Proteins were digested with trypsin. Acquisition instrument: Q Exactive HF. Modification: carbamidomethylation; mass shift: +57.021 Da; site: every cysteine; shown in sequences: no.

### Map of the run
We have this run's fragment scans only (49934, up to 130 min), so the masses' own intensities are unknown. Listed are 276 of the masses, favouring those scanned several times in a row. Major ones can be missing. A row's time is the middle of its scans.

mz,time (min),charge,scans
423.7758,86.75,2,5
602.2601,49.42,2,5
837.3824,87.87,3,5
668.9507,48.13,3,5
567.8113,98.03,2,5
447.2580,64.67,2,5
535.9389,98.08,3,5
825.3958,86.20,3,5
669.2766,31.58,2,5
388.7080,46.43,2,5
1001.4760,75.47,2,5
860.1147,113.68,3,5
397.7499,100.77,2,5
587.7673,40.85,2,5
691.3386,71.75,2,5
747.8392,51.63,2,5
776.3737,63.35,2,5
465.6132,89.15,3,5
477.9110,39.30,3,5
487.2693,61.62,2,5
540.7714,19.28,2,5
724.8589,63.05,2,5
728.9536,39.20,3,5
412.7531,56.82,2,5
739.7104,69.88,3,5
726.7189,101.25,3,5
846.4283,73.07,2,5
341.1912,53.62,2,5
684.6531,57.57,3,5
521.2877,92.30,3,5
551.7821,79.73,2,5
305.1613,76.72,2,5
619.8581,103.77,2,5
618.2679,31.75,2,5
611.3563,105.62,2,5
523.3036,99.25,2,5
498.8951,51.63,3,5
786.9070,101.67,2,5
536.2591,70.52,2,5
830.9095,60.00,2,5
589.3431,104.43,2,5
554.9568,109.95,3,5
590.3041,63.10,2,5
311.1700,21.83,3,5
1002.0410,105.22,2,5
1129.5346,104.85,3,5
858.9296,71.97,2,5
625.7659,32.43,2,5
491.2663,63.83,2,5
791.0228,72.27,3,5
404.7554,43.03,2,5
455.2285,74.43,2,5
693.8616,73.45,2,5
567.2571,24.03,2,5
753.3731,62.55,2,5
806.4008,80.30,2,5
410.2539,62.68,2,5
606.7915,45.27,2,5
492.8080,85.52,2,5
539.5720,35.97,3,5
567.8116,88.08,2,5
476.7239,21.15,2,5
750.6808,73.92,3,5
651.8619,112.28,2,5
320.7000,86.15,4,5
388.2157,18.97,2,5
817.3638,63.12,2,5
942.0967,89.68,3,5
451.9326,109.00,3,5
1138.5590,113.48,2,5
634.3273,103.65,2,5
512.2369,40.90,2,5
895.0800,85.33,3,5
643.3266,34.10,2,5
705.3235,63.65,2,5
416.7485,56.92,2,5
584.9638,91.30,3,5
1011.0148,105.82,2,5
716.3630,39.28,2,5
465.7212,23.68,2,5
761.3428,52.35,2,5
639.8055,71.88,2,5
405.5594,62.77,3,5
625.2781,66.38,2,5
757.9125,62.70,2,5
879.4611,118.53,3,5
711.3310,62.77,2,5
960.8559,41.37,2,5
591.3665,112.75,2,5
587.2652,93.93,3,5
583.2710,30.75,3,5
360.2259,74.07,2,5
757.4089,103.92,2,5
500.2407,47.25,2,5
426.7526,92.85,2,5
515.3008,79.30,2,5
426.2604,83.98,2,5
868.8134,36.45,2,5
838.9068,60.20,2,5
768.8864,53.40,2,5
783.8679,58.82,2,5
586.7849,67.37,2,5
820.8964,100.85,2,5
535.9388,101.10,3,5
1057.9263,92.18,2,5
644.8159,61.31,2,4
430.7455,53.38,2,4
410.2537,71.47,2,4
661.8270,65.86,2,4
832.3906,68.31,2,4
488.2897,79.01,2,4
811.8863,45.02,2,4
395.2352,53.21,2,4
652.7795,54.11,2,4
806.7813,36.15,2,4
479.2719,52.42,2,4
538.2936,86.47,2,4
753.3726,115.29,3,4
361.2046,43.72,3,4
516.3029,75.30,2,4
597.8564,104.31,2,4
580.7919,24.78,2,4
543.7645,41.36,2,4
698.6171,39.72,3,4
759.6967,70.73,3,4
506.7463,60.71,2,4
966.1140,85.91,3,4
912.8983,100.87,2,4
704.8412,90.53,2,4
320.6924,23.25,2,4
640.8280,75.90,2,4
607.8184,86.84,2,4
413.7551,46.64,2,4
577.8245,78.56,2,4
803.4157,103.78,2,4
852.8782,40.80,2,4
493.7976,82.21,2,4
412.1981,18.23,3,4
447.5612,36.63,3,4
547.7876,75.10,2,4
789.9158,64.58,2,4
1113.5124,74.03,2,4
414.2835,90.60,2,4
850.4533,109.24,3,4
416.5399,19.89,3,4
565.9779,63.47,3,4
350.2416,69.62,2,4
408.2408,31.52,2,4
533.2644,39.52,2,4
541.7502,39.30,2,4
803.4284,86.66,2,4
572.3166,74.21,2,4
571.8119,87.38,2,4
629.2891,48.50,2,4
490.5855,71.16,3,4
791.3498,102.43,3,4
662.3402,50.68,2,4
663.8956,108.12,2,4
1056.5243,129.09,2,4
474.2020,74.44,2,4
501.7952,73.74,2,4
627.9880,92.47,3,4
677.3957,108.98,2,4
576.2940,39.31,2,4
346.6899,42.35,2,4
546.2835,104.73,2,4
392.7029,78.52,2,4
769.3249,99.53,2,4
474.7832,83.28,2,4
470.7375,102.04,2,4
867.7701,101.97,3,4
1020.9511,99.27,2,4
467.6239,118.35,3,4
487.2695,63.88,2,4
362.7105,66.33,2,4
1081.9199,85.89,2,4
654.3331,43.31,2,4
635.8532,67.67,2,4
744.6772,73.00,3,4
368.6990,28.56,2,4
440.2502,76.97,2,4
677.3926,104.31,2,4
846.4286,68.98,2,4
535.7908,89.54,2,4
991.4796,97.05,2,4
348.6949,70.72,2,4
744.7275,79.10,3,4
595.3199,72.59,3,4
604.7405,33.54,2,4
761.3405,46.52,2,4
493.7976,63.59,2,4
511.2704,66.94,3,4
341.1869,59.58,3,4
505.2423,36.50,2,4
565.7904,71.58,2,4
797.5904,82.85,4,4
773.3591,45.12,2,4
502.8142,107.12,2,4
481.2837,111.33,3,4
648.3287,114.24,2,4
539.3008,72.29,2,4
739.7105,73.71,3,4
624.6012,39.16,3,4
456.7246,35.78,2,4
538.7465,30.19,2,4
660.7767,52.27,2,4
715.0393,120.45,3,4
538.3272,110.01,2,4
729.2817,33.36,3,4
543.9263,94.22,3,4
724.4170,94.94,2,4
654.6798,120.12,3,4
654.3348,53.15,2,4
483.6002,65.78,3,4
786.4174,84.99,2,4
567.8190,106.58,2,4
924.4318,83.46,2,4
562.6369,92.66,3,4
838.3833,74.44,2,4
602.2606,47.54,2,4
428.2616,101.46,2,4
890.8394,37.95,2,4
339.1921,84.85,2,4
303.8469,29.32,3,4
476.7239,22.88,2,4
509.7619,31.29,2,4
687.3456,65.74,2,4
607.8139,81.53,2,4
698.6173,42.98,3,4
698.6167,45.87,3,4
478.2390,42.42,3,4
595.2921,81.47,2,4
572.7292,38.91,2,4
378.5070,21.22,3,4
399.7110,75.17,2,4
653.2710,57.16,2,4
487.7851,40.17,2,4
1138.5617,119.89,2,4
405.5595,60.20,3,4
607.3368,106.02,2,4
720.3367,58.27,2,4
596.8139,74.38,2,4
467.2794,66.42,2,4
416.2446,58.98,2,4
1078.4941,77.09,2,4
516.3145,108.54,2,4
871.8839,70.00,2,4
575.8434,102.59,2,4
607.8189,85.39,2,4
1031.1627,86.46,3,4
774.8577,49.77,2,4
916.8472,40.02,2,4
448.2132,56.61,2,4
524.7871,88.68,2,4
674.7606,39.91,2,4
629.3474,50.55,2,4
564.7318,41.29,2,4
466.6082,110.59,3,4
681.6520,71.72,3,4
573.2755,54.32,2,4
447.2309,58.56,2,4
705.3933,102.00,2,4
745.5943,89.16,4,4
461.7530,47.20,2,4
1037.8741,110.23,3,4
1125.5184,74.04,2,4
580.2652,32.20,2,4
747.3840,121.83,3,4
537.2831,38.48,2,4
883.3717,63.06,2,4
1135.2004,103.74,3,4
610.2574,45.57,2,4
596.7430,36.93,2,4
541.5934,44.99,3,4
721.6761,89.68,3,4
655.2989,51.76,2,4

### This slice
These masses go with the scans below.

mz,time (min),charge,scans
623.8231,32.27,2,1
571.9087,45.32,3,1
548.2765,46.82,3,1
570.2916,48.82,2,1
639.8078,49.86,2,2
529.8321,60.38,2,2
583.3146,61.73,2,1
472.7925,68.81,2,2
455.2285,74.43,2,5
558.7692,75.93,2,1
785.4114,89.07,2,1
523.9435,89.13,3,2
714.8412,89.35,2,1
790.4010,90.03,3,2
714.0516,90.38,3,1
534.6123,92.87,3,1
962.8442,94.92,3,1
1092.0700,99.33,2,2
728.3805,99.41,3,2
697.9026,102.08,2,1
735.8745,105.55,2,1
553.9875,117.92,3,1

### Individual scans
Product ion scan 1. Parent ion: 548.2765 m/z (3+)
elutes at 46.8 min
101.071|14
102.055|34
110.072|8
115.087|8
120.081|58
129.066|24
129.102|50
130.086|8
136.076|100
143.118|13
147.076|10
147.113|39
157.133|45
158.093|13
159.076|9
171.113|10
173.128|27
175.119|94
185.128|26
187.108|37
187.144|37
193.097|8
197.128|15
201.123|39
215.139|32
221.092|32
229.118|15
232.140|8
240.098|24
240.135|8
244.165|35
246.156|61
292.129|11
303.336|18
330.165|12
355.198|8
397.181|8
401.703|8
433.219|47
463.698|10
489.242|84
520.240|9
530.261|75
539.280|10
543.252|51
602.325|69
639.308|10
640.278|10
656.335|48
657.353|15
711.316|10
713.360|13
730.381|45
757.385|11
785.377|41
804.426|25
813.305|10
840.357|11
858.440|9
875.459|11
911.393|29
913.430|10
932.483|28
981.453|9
Peptide call: QREELEQQINEAR
Conf.: confident
Fragment matches: [(175.119, "y1"), (246.156, "y2"), (489.242, "y4"), (602.325, "y5"), (730.381, "y6"), (858.440, "y7"), (543.252, "b4"), (656.335, "b5"), (785.377, "b6"), (913.430, "b7"), (158.093, "y1-NH3"), (713.360, "y6-NH3"), (397.181, "b3-NH3"), (639.308, "b5-NH3"), (101.071, "a1"), (757.385, "a6"), (102.055, "immonium E")]

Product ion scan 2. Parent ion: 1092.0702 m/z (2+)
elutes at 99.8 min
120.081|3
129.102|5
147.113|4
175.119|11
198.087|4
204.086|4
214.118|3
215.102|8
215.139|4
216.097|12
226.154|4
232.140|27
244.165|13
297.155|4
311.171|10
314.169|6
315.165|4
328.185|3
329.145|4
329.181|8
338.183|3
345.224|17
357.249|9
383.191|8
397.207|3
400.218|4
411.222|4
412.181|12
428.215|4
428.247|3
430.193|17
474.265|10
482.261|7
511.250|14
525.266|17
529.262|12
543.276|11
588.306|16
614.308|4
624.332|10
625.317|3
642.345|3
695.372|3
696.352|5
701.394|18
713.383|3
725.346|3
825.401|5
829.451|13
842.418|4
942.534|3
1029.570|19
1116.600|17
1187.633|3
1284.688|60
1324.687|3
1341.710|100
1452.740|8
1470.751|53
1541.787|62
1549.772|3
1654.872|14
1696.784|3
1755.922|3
Peptide call: VDVNTLAEGPASSLQLNEIGR
Conf.: confident
Fragment matches: [(175.119, "y1"), (232.140, "y2"), (345.224, "y3"), (474.265, "y4"), (588.306, "y5"), (701.394, "y6"), (829.451, "y7"), (942.534, "y8"), (1029.570, "y9"), (1116.600, "y10"), (1187.633, "y11"), (1284.688, "y12"), (1341.710, "y13"), (1470.751, "y14"), (1541.787, "y15"), (1654.872, "y16"), (1755.922, "y17"), (215.102, "b2"), (314.169, "b3"), (428.215, "b4"), (529.262, "b5"), (642.345, "b6"), (713.383, "b7"), (842.418, "b8"), (1324.687, "y13-NH3"), (1452.740, "y14-H2O"), (511.250, "b5-H2O"), (624.332, "b6-H2O"), (625.317, "b6-NH3"), (695.372, "b7-H2O"), (696.352, "b7-NH3"), (825.401, "b8-NH3"), (400.218, "a4"), (198.087, "int NT-H2O"), (214.118, "int VN"), (215.139, "int TL"), (216.097, "int NT"), (297.155, "int VNT-H2O"), (311.171, "int NTL-H2O"), (315.165, "int VNT"), (329.145, "int DVN"), (329.181, "int NTL"), (428.247, "int VNTL"), (430.193, "int DVNT")]

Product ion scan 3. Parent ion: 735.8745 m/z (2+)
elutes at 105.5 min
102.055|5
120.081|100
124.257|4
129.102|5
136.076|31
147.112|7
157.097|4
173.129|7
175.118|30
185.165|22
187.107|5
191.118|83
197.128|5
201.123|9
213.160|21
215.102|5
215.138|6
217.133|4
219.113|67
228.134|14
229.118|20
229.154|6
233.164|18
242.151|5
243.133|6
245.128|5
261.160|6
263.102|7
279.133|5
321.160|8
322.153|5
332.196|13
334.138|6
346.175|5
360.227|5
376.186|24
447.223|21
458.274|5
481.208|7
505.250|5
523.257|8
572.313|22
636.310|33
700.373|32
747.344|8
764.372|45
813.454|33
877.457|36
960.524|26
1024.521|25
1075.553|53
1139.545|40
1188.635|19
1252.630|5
Peptide call: AFIDFLQNTVM(+15.99)R
Conf.: confident
Fragment matches: [(175.118, "y1"), (322.153, "y2"), (636.310, "y5"), (764.372, "y6"), (877.457, "y7"), (1024.521, "y8"), (1139.545, "y9"), (1252.630, "y10"), (219.113, "b2"), (332.196, "b3"), (447.223, "b4"), (458.274, "y4-CH4SO"), (572.313, "y5-CH4SO"), (700.373, "y6-CH4SO"), (747.344, "y6-NH3"), (813.454, "y7-CH4SO"), (960.524, "y8-CH4SO"), (1075.553, "y9-CH4SO"), (1188.635, "y10-CH4SO"), (191.118, "a2"), (173.129, "int TV-CO"), (201.123, "int TV"), (229.118, "int ID"), (233.164, "int FI-CO"), (242.151, "int LQ"), (261.160, "int FI"), (263.102, "int DF"), (376.186, "int FID"), (523.257, "int FIDF"), (120.081, "immonium F")]

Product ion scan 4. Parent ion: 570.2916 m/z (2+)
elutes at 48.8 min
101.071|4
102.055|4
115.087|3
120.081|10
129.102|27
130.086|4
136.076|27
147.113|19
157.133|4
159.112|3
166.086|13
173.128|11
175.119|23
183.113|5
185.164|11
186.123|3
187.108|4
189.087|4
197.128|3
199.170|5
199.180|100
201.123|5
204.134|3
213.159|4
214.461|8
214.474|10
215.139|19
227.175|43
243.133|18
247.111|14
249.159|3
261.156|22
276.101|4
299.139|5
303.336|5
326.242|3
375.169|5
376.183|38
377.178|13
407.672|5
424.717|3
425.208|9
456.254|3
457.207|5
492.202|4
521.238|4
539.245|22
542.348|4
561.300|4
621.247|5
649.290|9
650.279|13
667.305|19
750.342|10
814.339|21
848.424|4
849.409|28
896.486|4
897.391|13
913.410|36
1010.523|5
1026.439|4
Peptide call: LIVM(+15.99)QYN(+0.98)GGK
Conf.: confident
Fragment matches: [(147.113, "y1"), (204.134, "y2"), (261.156, "y3"), (376.183, "y4"), (539.245, "y5"), (667.305, "y6"), (814.339, "y7"), (407.672, "y7++"), (913.410, "y8"), (457.207, "y8++"), (227.175, "b2"), (326.242, "b3"), (129.102, "y1-H2O"), (130.086, "y1-NH3"), (186.123, "y2-H2O"), (187.108, "y2-NH3"), (650.279, "y6-NH3"), (750.342, "y7-CH4SO"), (849.409, "y8-CH4SO"), (425.208, "y8-CH4SO++"), (199.180, "a2"), (185.164, "int IV-CO"), (213.159, "int IV"), (247.111, "int VM(+15.99)"), (276.101, "int M(+15.99)Q"), (375.169, "int VM(+15.99)Q"), (101.071, "immonium Q"), (136.076, "immonium Y")]

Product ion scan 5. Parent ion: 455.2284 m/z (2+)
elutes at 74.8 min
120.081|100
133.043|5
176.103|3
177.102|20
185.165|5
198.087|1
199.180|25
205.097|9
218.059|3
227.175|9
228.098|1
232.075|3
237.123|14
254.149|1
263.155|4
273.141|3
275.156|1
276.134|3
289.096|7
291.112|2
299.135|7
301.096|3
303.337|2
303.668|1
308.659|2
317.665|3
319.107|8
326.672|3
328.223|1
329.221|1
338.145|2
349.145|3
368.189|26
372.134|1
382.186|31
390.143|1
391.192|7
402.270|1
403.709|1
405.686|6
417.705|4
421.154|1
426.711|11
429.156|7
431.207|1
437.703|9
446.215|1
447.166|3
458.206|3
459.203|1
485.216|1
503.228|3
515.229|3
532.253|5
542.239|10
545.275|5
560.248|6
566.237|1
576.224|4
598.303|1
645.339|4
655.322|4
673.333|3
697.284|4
Peptide call: LITGCAGFA
Conf.: probable
Fragment matches: [(237.123, "y2"), (227.175, "b2"), (328.223, "b3"), (545.275, "b5"), (673.333, "b7"), (276.134, "y3-H2O"), (598.303, "b6-H2O"), (655.322, "b7-H2O"), (199.180, "a2"), (645.339, "a7"), (289.096, "int GCA"), (301.096, "int TGC-H2O"), (319.107, "int TGC"), (390.143, "int TGCA"), (120.081, "immonium F"), (133.043, "immonium C(cam)")]

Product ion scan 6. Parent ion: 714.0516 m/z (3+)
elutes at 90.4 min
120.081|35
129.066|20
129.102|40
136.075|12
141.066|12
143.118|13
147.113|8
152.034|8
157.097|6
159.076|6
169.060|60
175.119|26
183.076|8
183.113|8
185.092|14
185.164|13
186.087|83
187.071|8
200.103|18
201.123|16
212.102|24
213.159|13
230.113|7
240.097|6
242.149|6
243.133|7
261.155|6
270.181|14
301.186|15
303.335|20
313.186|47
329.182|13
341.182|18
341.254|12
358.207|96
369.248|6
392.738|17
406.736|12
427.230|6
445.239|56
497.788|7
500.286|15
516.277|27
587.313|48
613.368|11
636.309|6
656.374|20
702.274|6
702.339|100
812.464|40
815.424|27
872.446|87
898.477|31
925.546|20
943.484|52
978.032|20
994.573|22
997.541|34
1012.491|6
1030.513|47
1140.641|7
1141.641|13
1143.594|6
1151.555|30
Peptide call: GQPSKPFVGVLSAGIN(+0.98)AASPNK
Conf.: confident
Fragment matches: [(147.113, "y1"), (261.155, "y2"), (358.207, "y3"), (445.239, "y4"), (516.277, "y5"), (587.313, "y6"), (702.339, "y7"), (815.424, "y8"), (872.446, "y9"), (943.484, "y10"), (1030.513, "y11"), (1143.594, "y12"), (978.032, "y20++"), (186.087, "b2"), (898.477, "b9"), (997.541, "b10"), (129.102, "y1-H2O"), (341.182, "y3-NH3"), (427.230, "y4-H2O"), (169.060, "b2-NH3"), (129.066, "int AG"), (141.066, "int SA-H2O"), (157.097, "int VG"), (159.076, "int SA"), (183.113, "int LS-H2O"), (185.092, "int PS"), (185.164, "int VL-CO"), (187.071, "int N(+0.98)A"), (201.123, "int LS"), (212.102, "int PN"), (213.159, "int VL"), (230.113, "int AAS"), (242.149, "int AGI"), (270.181, "int GVL"), (313.186, "int PSK"), (329.182, "int LSAG"), (369.248, "int VGVL"), (500.286, "int PFVGV"), (613.368, "int PFVGVL"), (656.374, "int PSKPFV"), (120.081, "immonium F")]

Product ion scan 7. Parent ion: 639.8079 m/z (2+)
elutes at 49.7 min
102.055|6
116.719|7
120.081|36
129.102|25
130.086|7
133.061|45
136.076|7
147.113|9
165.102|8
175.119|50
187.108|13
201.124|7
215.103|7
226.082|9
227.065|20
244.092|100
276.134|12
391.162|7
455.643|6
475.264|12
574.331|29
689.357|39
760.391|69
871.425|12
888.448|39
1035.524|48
Peptide call: DQFQADVTQAR
Conf.: confident
Fragment matches: [(175.119, "y1"), (475.264, "y4"), (574.331, "y5"), (689.357, "y6"), (760.391, "y7"), (888.448, "y8"), (1035.524, "y9"), (244.092, "b2"), (391.162, "b3"), (871.425, "y8-NH3"), (226.082, "b2-H2O"), (227.065, "b2-NH3"), (187.108, "int DV-CO"), (201.124, "int VT"), (215.103, "int DV"), (276.134, "int QF"), (120.081, "immonium F")]

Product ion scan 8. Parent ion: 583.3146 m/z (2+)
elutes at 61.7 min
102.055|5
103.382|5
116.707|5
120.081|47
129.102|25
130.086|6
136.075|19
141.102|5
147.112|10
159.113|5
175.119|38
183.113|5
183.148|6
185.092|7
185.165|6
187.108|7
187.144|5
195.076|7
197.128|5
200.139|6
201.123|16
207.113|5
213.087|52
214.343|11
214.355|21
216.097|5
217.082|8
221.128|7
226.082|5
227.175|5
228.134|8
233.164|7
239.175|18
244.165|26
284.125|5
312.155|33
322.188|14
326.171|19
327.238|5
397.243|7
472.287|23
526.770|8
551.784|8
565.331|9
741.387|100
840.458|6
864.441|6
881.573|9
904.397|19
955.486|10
Peptide call: IPDVPGDTPVR
Conf.: probable
Fragment matches: [(175.119, "y1"), (472.287, "y4"), (741.387, "y7"), (840.458, "y8"), (955.486, "y9"), (526.770, "y10++"), (326.171, "b3"), (183.148, "a2"), (312.155, "int PDV")]

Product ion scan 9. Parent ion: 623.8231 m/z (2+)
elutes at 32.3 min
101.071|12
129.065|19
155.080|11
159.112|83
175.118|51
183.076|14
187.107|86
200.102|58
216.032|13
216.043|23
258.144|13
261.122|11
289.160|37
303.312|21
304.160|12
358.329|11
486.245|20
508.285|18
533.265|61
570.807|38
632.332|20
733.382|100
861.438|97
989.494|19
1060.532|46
Peptide call: SVAQQTVTQER
Conf.: confident
Fragment matches: [(175.118, "y1"), (304.160, "y2"), (533.265, "y4"), (632.332, "y5"), (733.382, "y6"), (861.438, "y7"), (989.494, "y8"), (1060.532, "y9"), (187.107, "b2"), (258.144, "b3"), (486.245, "y8-H2O++"), (159.112, "a2"), (200.102, "int AQ"), (101.071, "immonium Q")]

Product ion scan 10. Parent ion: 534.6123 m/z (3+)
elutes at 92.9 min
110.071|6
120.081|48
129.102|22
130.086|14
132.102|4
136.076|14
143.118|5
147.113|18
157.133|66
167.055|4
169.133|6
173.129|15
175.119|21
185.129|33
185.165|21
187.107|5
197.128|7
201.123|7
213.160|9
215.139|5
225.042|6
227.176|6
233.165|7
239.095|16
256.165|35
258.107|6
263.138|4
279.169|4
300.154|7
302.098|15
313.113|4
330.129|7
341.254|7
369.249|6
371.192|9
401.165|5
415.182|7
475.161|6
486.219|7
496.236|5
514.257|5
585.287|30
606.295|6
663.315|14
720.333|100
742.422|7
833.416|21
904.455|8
Peptide call: AIVDDALALGGCEAVK
Conf.: possible
Close rivals: AIVDDAIALGGCEAVK (possible)
The I/L forms fit the peaks equally well.
Fragment matches for the first candidate: [(147.113, "y1"), (606.295, "y5"), (663.315, "y6"), (720.333, "y7"), (833.416, "y8"), (904.455, "y9"), (185.129, "b2"), (585.287, "b6"), (129.102, "y1-H2O"), (130.086, "y1-NH3"), (496.236, "b5-H2O"), (157.133, "a2"), (185.165, "int IV-CO"), (213.160, "int IV"), (256.165, "int ALA"), (300.154, "int DAL"), (302.098, "int DDA"), (330.129, "int VDD"), (369.249, "int ALAL"), (371.192, "int DALA"), (401.165, "int VDDA"), (415.182, "int DDAL")]

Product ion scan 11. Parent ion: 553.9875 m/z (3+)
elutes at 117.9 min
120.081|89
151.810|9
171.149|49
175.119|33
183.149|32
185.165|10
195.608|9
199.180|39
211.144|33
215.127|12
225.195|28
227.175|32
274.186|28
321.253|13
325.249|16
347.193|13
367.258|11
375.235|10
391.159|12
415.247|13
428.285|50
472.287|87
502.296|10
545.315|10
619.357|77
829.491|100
Peptide call: ILFENLTPLFPTVR
Conf.: confident
Fragment matches: [(175.119, "y1"), (274.186, "y2"), (375.235, "y3"), (472.287, "y4"), (619.357, "y5"), (829.491, "y7"), (415.247, "y7++"), (227.175, "b2"), (199.180, "a2"), (183.149, "int PL-CO"), (211.144, "int PL"), (391.159, "int FEN"), (120.081, "immonium F")]

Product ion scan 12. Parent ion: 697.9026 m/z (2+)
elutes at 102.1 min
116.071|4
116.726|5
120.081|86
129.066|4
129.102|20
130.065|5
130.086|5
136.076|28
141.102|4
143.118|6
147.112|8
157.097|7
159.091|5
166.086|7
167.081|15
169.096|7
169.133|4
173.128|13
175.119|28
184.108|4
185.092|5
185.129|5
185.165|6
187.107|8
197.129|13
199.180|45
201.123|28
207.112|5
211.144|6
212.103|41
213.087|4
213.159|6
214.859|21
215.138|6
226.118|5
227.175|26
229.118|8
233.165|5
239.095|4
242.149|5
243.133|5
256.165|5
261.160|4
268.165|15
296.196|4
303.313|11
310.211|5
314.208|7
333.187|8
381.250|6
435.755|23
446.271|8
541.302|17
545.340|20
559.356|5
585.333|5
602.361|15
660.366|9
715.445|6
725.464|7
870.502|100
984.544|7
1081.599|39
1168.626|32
Peptide call: IISPNPLDVISAR
Conf.: confident
Fragment matches: [(175.119, "y1"), (333.187, "y3"), (446.271, "y4"), (545.340, "y5"), (660.366, "y6"), (870.502, "y8"), (435.755, "y8++"), (984.544, "y9"), (1081.599, "y10"), (541.302, "y10++"), (1168.626, "y11"), (227.175, "b2"), (314.208, "b3"), (296.196, "b3-H2O"), (199.180, "a2"), (157.097, "int SP-CO"), (167.081, "int SP-H2O"), (173.128, "int IS-CO"), (184.108, "int PN-CO"), (185.092, "int SP"), (185.165, "int VI-CO"), (201.123, "int IS"), (211.144, "int PL"), (212.103, "int PN"), (213.159, "int VI"), (229.118, "int LD")]

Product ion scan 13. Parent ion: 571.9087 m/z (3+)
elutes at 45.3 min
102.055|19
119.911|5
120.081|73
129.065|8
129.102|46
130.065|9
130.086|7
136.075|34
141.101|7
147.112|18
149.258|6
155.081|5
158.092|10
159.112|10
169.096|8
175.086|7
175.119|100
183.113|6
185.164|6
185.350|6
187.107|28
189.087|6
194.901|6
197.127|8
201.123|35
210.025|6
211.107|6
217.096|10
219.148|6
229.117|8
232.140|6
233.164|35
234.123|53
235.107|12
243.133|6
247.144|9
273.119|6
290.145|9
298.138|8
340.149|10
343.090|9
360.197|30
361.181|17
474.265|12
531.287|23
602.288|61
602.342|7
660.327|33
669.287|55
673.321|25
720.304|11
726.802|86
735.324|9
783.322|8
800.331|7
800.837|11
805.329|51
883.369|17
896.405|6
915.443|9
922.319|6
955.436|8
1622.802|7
Peptide call: NFDNM(+31.99)REDEGLADR
Conf.: probable
Fragment matches: [(175.119, "y1"), (290.145, "y2"), (361.181, "y3"), (474.265, "y4"), (531.287, "y5"), (660.327, "y6"), (669.287, "y11++"), (726.802, "y12++"), (800.331, "y13++"), (158.092, "y1-NH3"), (273.119, "y2-NH3"), (234.123, "a2"), (102.055, "immonium E"), (120.081, "immonium F"), (800.837, "y13++ iso1")]

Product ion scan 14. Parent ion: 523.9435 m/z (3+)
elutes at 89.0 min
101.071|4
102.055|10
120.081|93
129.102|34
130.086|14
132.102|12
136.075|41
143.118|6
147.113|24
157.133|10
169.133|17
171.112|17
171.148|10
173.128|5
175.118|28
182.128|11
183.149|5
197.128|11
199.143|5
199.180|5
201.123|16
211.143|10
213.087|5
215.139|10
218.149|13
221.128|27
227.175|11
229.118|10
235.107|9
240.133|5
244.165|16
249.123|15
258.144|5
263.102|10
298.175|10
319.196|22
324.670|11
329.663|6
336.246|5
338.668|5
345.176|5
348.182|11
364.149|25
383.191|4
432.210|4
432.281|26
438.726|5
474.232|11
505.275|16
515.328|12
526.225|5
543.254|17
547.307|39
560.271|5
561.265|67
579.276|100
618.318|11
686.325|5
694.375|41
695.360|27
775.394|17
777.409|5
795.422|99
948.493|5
Peptide call: KEFSSPVTFDLTAK
Conf.: confident
Fragment matches: [(147.113, "y1"), (218.149, "y2"), (319.196, "y3"), (432.281, "y4"), (547.307, "y5"), (694.375, "y6"), (795.422, "y7"), (258.144, "b2"), (579.276, "b5"), (338.668, "b6++"), (775.394, "b7"), (438.726, "b8++"), (129.102, "y1-H2O"), (130.086, "y1-NH3"), (201.123, "y2-NH3"), (777.409, "y7-H2O"), (240.133, "b2-H2O"), (474.232, "b4-H2O"), (561.265, "b5-H2O"), (329.663, "b6-H2O++"), (169.133, "int PV-CO"), (197.128, "int PV"), (215.139, "int LT"), (221.128, "int TF-CO"), (229.118, "int DL"), (235.107, "int FS"), (249.123, "int TF"), (263.102, "int FD"), (298.175, "int PVT"), (364.149, "int EFS"), (560.271, "int PVTFD"), (102.055, "immonium E"), (120.081, "immonium F")]

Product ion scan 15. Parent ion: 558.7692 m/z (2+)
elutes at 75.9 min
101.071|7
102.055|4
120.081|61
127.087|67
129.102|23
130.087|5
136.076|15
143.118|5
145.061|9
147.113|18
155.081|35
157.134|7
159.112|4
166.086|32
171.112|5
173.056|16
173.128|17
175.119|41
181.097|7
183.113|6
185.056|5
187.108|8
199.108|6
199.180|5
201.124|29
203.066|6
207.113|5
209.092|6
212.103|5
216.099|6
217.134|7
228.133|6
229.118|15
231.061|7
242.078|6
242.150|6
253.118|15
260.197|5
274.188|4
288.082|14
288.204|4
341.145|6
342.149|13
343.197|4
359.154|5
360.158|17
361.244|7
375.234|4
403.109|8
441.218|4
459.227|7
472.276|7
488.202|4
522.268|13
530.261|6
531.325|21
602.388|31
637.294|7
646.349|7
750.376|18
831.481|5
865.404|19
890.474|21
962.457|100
Peptide call: GPPDLDEAFR
Conf.: confident
Fragment matches: [(175.119, "y1"), (522.268, "y4"), (637.294, "y5"), (750.376, "y6"), (865.404, "y7"), (962.457, "y8"), (530.261, "y9++"), (155.081, "b2"), (127.087, "a2"), (201.124, "int DL-CO"), (229.118, "int DL"), (102.055, "immonium E"), (120.081, "immonium F")]

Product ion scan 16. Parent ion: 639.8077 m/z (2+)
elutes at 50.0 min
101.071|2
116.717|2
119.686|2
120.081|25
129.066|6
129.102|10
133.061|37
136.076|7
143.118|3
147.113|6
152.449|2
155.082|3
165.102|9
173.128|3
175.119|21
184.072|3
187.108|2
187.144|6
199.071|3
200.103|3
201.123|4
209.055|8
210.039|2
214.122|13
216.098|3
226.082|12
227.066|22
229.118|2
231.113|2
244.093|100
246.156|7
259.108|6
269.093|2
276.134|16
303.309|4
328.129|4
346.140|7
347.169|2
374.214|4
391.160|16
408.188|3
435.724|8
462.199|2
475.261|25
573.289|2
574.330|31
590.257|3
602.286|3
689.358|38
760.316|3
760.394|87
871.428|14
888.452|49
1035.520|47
The same precursor as scan 7 and at about the same time. Recurring here: scan 7's b3, y1, y4, y5, y6, y7, y8 and y9.
Peptide call: DQFQADVTQAR
Conf.: confident
Fragment matches: [(175.119, "y1"), (246.156, "y2"), (374.214, "y3"), (475.261, "y4"), (574.330, "y5"), (689.358, "y6"), (760.394, "y7"), (888.452, "y8"), (1035.520, "y9"), (244.093, "b2"), (391.160, "b3"), (590.257, "b5"), (871.428, "y8-NH3"), (435.724, "y8-H2O++"), (573.289, "y10-H2O++"), (226.082, "b2-H2O"), (227.066, "b2-NH3"), (216.098, "a2"), (173.128, "int VT-CO"), (200.103, "int QA"), (201.123, "int VT"), (276.134, "int QF"), (347.169, "int FQA"), (462.199, "int FQAD"), (101.071, "immonium Q"), (120.081, "immonium F")]

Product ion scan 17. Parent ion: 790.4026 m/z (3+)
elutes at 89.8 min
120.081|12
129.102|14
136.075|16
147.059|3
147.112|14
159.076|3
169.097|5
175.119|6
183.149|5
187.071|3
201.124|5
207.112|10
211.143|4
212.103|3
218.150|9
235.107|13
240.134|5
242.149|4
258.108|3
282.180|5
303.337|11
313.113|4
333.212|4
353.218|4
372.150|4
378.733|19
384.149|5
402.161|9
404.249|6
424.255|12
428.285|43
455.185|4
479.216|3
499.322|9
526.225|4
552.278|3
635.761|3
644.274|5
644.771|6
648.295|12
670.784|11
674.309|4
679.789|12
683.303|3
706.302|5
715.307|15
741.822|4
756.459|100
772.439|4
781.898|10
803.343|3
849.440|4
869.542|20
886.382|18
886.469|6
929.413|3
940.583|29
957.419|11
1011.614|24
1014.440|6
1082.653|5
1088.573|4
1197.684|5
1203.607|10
Peptide call: GGGRPDM(+15.99)AQAGGTDAAALPAALASVK
Conf.: probable
Fragment matches: [(147.112, "y1"), (333.212, "y3"), (404.249, "y4"), (756.459, "y8"), (378.733, "y8++"), (869.542, "y9"), (940.583, "y10"), (1011.614, "y11"), (1082.653, "y12"), (1197.684, "y13"), (886.382, "b9"), (957.419, "b10"), (479.216, "b10++"), (1014.440, "b11"), (644.274, "b14++"), (679.789, "b15++"), (715.307, "b16++"), (129.102, "y1-H2O"), (499.322, "y5-H2O"), (635.761, "b14-NH3++"), (670.784, "b15-H2O++"), (706.302, "b16-H2O++"), (741.822, "b17-H2O++"), (159.076, "int GT"), (169.097, "int PA"), (183.149, "int LP-CO"), (187.071, "int DA"), (211.143, "int LP"), (240.134, "int PAA"), (258.108, "int DAA"), (282.180, "int ALP"), (353.218, "int AALP"), (424.255, "int PAALA"), (644.771, "b14++ iso1")]

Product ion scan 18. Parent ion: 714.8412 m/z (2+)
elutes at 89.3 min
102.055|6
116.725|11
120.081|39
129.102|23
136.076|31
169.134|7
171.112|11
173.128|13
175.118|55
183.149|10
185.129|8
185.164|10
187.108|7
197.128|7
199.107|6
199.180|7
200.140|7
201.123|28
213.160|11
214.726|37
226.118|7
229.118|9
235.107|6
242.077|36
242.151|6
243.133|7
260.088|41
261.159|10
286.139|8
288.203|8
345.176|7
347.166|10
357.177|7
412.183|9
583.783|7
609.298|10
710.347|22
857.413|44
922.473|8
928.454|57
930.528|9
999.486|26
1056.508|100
Peptide call: GSDLGAAFTYVGDR
Conf.: confident
Fragment matches: [(175.118, "y1"), (347.166, "y3"), (609.298, "y5"), (710.347, "y6"), (857.413, "y7"), (928.454, "y8"), (999.486, "y9"), (1056.508, "y10"), (260.088, "b3"), (242.077, "b3-H2O"), (412.183, "b5-H2O"), (171.112, "int LG"), (201.123, "int DL-CO"), (229.118, "int DL"), (242.151, "int LGA"), (286.139, "int DLG"), (357.177, "int DLGA"), (120.081, "immonium F"), (136.076, "immonium Y")]

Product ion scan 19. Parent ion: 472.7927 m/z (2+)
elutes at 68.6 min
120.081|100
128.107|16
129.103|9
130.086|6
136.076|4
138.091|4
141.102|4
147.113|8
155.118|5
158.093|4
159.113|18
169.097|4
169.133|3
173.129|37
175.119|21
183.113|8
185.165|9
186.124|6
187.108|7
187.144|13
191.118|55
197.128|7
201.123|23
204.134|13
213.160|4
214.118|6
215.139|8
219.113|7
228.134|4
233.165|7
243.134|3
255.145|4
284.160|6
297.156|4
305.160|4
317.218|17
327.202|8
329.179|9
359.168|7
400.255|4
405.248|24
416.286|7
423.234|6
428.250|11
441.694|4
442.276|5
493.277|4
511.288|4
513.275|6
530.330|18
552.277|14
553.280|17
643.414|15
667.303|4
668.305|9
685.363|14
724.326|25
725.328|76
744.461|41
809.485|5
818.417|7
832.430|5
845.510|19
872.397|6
Peptide call: VTTLNVLGK
Conf.: confident
Fragment matches: [(147.113, "y1"), (204.134, "y2"), (317.218, "y3"), (416.286, "y4"), (530.330, "y5"), (643.414, "y6"), (744.461, "y7"), (845.510, "y8"), (201.123, "b2"), (129.103, "y1-H2O"), (130.086, "y1-NH3"), (186.124, "y2-H2O"), (187.108, "y2-NH3"), (183.113, "b2-H2O"), (284.160, "b3-H2O"), (511.288, "b5-H2O"), (173.129, "a2"), (327.202, "int LNV"), (428.250, "int TLNV")]

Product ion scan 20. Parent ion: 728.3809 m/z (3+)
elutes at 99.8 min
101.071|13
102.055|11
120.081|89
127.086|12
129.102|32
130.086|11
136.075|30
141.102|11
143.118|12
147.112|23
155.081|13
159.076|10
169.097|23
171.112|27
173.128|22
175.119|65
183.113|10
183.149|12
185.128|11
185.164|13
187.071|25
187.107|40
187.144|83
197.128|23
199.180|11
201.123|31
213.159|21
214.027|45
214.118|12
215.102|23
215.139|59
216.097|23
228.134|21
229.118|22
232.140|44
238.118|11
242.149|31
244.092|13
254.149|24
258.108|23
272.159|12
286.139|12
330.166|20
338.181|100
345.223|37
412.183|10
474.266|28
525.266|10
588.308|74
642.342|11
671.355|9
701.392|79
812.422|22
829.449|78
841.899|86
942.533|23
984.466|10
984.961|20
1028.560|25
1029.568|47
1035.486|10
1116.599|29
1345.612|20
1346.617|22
Same neutral mass as scan 2, in a different charge state and at about the same time. The peaks in common include that scan's y3, y4, y5, y6, y7, y8, y9 and y10.
Peptide call: VDVNTLAEGPASSLQLNEIGR
Conf.: confident
Fragment matches: [(175.119, "y1"), (232.140, "y2"), (345.223, "y3"), (474.266, "y4"), (588.308, "y5"), (701.392, "y6"), (829.449, "y7"), (942.533, "y8"), (1029.568, "y9"), (1116.599, "y10"), (671.355, "y13++"), (215.102, "b2"), (642.342, "b6"), (812.422, "y7-NH3"), (187.107, "a2"), (258.108, "int AEG"), (101.071, "immonium Q"), (102.055, "immonium E")]

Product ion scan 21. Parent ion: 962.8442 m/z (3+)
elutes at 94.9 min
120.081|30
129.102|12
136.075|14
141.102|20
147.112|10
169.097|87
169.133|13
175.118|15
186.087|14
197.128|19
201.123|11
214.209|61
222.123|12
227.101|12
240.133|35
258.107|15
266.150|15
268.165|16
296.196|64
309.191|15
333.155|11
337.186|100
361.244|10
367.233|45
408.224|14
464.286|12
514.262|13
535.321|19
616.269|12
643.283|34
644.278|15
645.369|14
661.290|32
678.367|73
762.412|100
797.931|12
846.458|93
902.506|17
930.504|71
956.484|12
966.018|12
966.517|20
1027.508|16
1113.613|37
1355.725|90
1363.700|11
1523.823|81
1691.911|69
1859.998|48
Peptide call: FGQGEAAPVVAPAPAPAPEVQT(+27.99)KHFTLK
Conf.: unlikely
Close rivals: FGQGEAAPVVAPAPAPAPEVQTK(+27.99)HFTLK (unlikely)
The site of the modification is ambiguous.
Fragment matches for the first candidate: [(147.112, "y1"), (361.244, "y3"), (645.369, "y5"), (902.506, "y7"), (1355.725, "y11"), (678.367, "y11++"), (1523.823, "y13"), (762.412, "y13++"), (797.931, "y14++"), (1691.911, "y15"), (846.458, "y15++"), (1859.998, "y17"), (930.504, "y17++"), (966.018, "y18++"), (1113.613, "y21++"), (333.155, "b3"), (661.290, "b7"), (956.484, "b10"), (1027.508, "b11"), (1363.700, "b15"), (129.102, "y1-H2O"), (643.283, "b7-H2O"), (141.102, "int AP-CO"), (169.097, "int AP"), (169.133, "int PV-CO"), (186.087, "int GQ"), (197.128, "int PV"), (227.101, "int PE"), (240.133, "int AAP"), (258.107, "int QT(+27.99)"), (266.150, "int PAP"), (268.165, "int APV"), (296.196, "int PVV"), (337.186, "int APAP"), (367.233, "int APVV"), (464.286, "int PVVAP"), (535.321, "int PVVAPA"), (120.081, "immonium F"), (966.517, "y18++ iso1")]

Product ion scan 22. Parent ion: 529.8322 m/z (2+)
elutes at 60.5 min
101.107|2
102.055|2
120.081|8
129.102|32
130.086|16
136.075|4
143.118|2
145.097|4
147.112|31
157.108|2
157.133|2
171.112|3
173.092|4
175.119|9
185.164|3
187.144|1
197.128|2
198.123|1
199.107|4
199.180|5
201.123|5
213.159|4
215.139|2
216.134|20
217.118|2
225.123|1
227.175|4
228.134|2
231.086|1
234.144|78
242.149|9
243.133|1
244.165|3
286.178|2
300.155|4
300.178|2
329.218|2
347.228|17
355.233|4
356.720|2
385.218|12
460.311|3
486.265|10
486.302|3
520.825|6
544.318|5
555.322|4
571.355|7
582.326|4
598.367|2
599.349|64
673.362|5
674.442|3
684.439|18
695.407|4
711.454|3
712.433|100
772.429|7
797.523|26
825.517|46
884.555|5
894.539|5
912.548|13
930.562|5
Peptide call: NKKLDLLSK
Conf.: possible
Fragment matches: [(147.112, "y1"), (234.144, "y2"), (347.228, "y3"), (460.311, "y4"), (599.349, "b5"), (300.178, "b5++"), (712.433, "b6"), (356.720, "b6++"), (825.517, "b7"), (912.548, "b8"), (129.102, "y1-H2O"), (130.086, "y1-NH3"), (216.134, "y2-H2O"), (217.118, "y2-NH3"), (329.218, "y3-H2O"), (582.326, "b5-NH3"), (695.407, "b6-NH3"), (894.539, "b8-H2O"), (571.355, "a5"), (684.439, "a6"), (797.523, "a7"), (884.555, "a8"), (520.825, "p-H2O++"), (199.180, "int LL-CO"), (201.123, "int LS"), (227.175, "int LL"), (101.107, "immonium K")]

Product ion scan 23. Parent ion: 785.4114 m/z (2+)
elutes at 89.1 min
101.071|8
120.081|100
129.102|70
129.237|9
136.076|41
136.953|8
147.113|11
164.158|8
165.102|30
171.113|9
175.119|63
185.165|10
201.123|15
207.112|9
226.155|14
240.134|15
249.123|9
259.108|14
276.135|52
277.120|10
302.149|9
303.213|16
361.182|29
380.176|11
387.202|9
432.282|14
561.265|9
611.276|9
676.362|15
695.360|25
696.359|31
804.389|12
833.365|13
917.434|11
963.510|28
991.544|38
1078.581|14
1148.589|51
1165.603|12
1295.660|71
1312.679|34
Peptide call: KEFSSPVTFDLTAK
Conf.: probable
Fragment matches: [(147.113, "y1"), (432.282, "y4"), (991.544, "y9"), (1078.581, "y10"), (1165.603, "y11"), (1312.679, "y12"), (129.102, "y1-H2O"), (201.123, "y2-NH3"), (676.362, "y6-H2O"), (1148.589, "y11-NH3"), (1295.660, "y12-NH3"), (240.134, "b2-H2O"), (387.202, "b3-H2O"), (561.265, "b5-H2O"), (249.123, "int TF"), (259.108, "int EF-H2O"), (277.120, "int EF"), (120.081, "immonium F")]

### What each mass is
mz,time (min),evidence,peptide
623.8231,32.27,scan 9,SVAQQTVTQER
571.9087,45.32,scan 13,NFDNM(+31.99)REDEGLADR
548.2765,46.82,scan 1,QREELEQQINEAR
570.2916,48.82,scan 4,LIVM(+15.99)QYN(+0.98)GGK
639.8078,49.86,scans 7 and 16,DQFQADVTQAR
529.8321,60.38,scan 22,NKKLDLLSK (uncertain)
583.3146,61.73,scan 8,IPDVPGDTPVR
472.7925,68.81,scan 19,VTTLNVLGK
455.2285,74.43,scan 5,LITGCAGFA
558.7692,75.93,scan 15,GPPDLDEAFR
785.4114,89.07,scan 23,KEFSSPVTFDLTAK
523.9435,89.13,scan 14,KEFSSPVTFDLTAK
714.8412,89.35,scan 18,GSDLGAAFTYVGDR
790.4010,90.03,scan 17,GGGRPDM(+15.99)AQAGGTDAAALPAALASVK
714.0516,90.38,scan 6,GQPSKPFVGVLSAGIN(+0.98)AASPNK
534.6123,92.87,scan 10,AIVDDALALGGCEAVK (I or L uncertain)
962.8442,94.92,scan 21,FGQGEAAPVVAPAPAPAPEVQT(+27.99)KHFTLK (only a guess)
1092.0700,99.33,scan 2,VDVNTLAEGPASSLQLNEIGR
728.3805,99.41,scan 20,VDVNTLAEGPASSLQLNEIGR
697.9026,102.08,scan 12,IISPNPLDVISAR
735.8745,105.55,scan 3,AFIDFLQNTVM(+15.99)R
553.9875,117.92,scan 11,ILFENLTPLFPTVR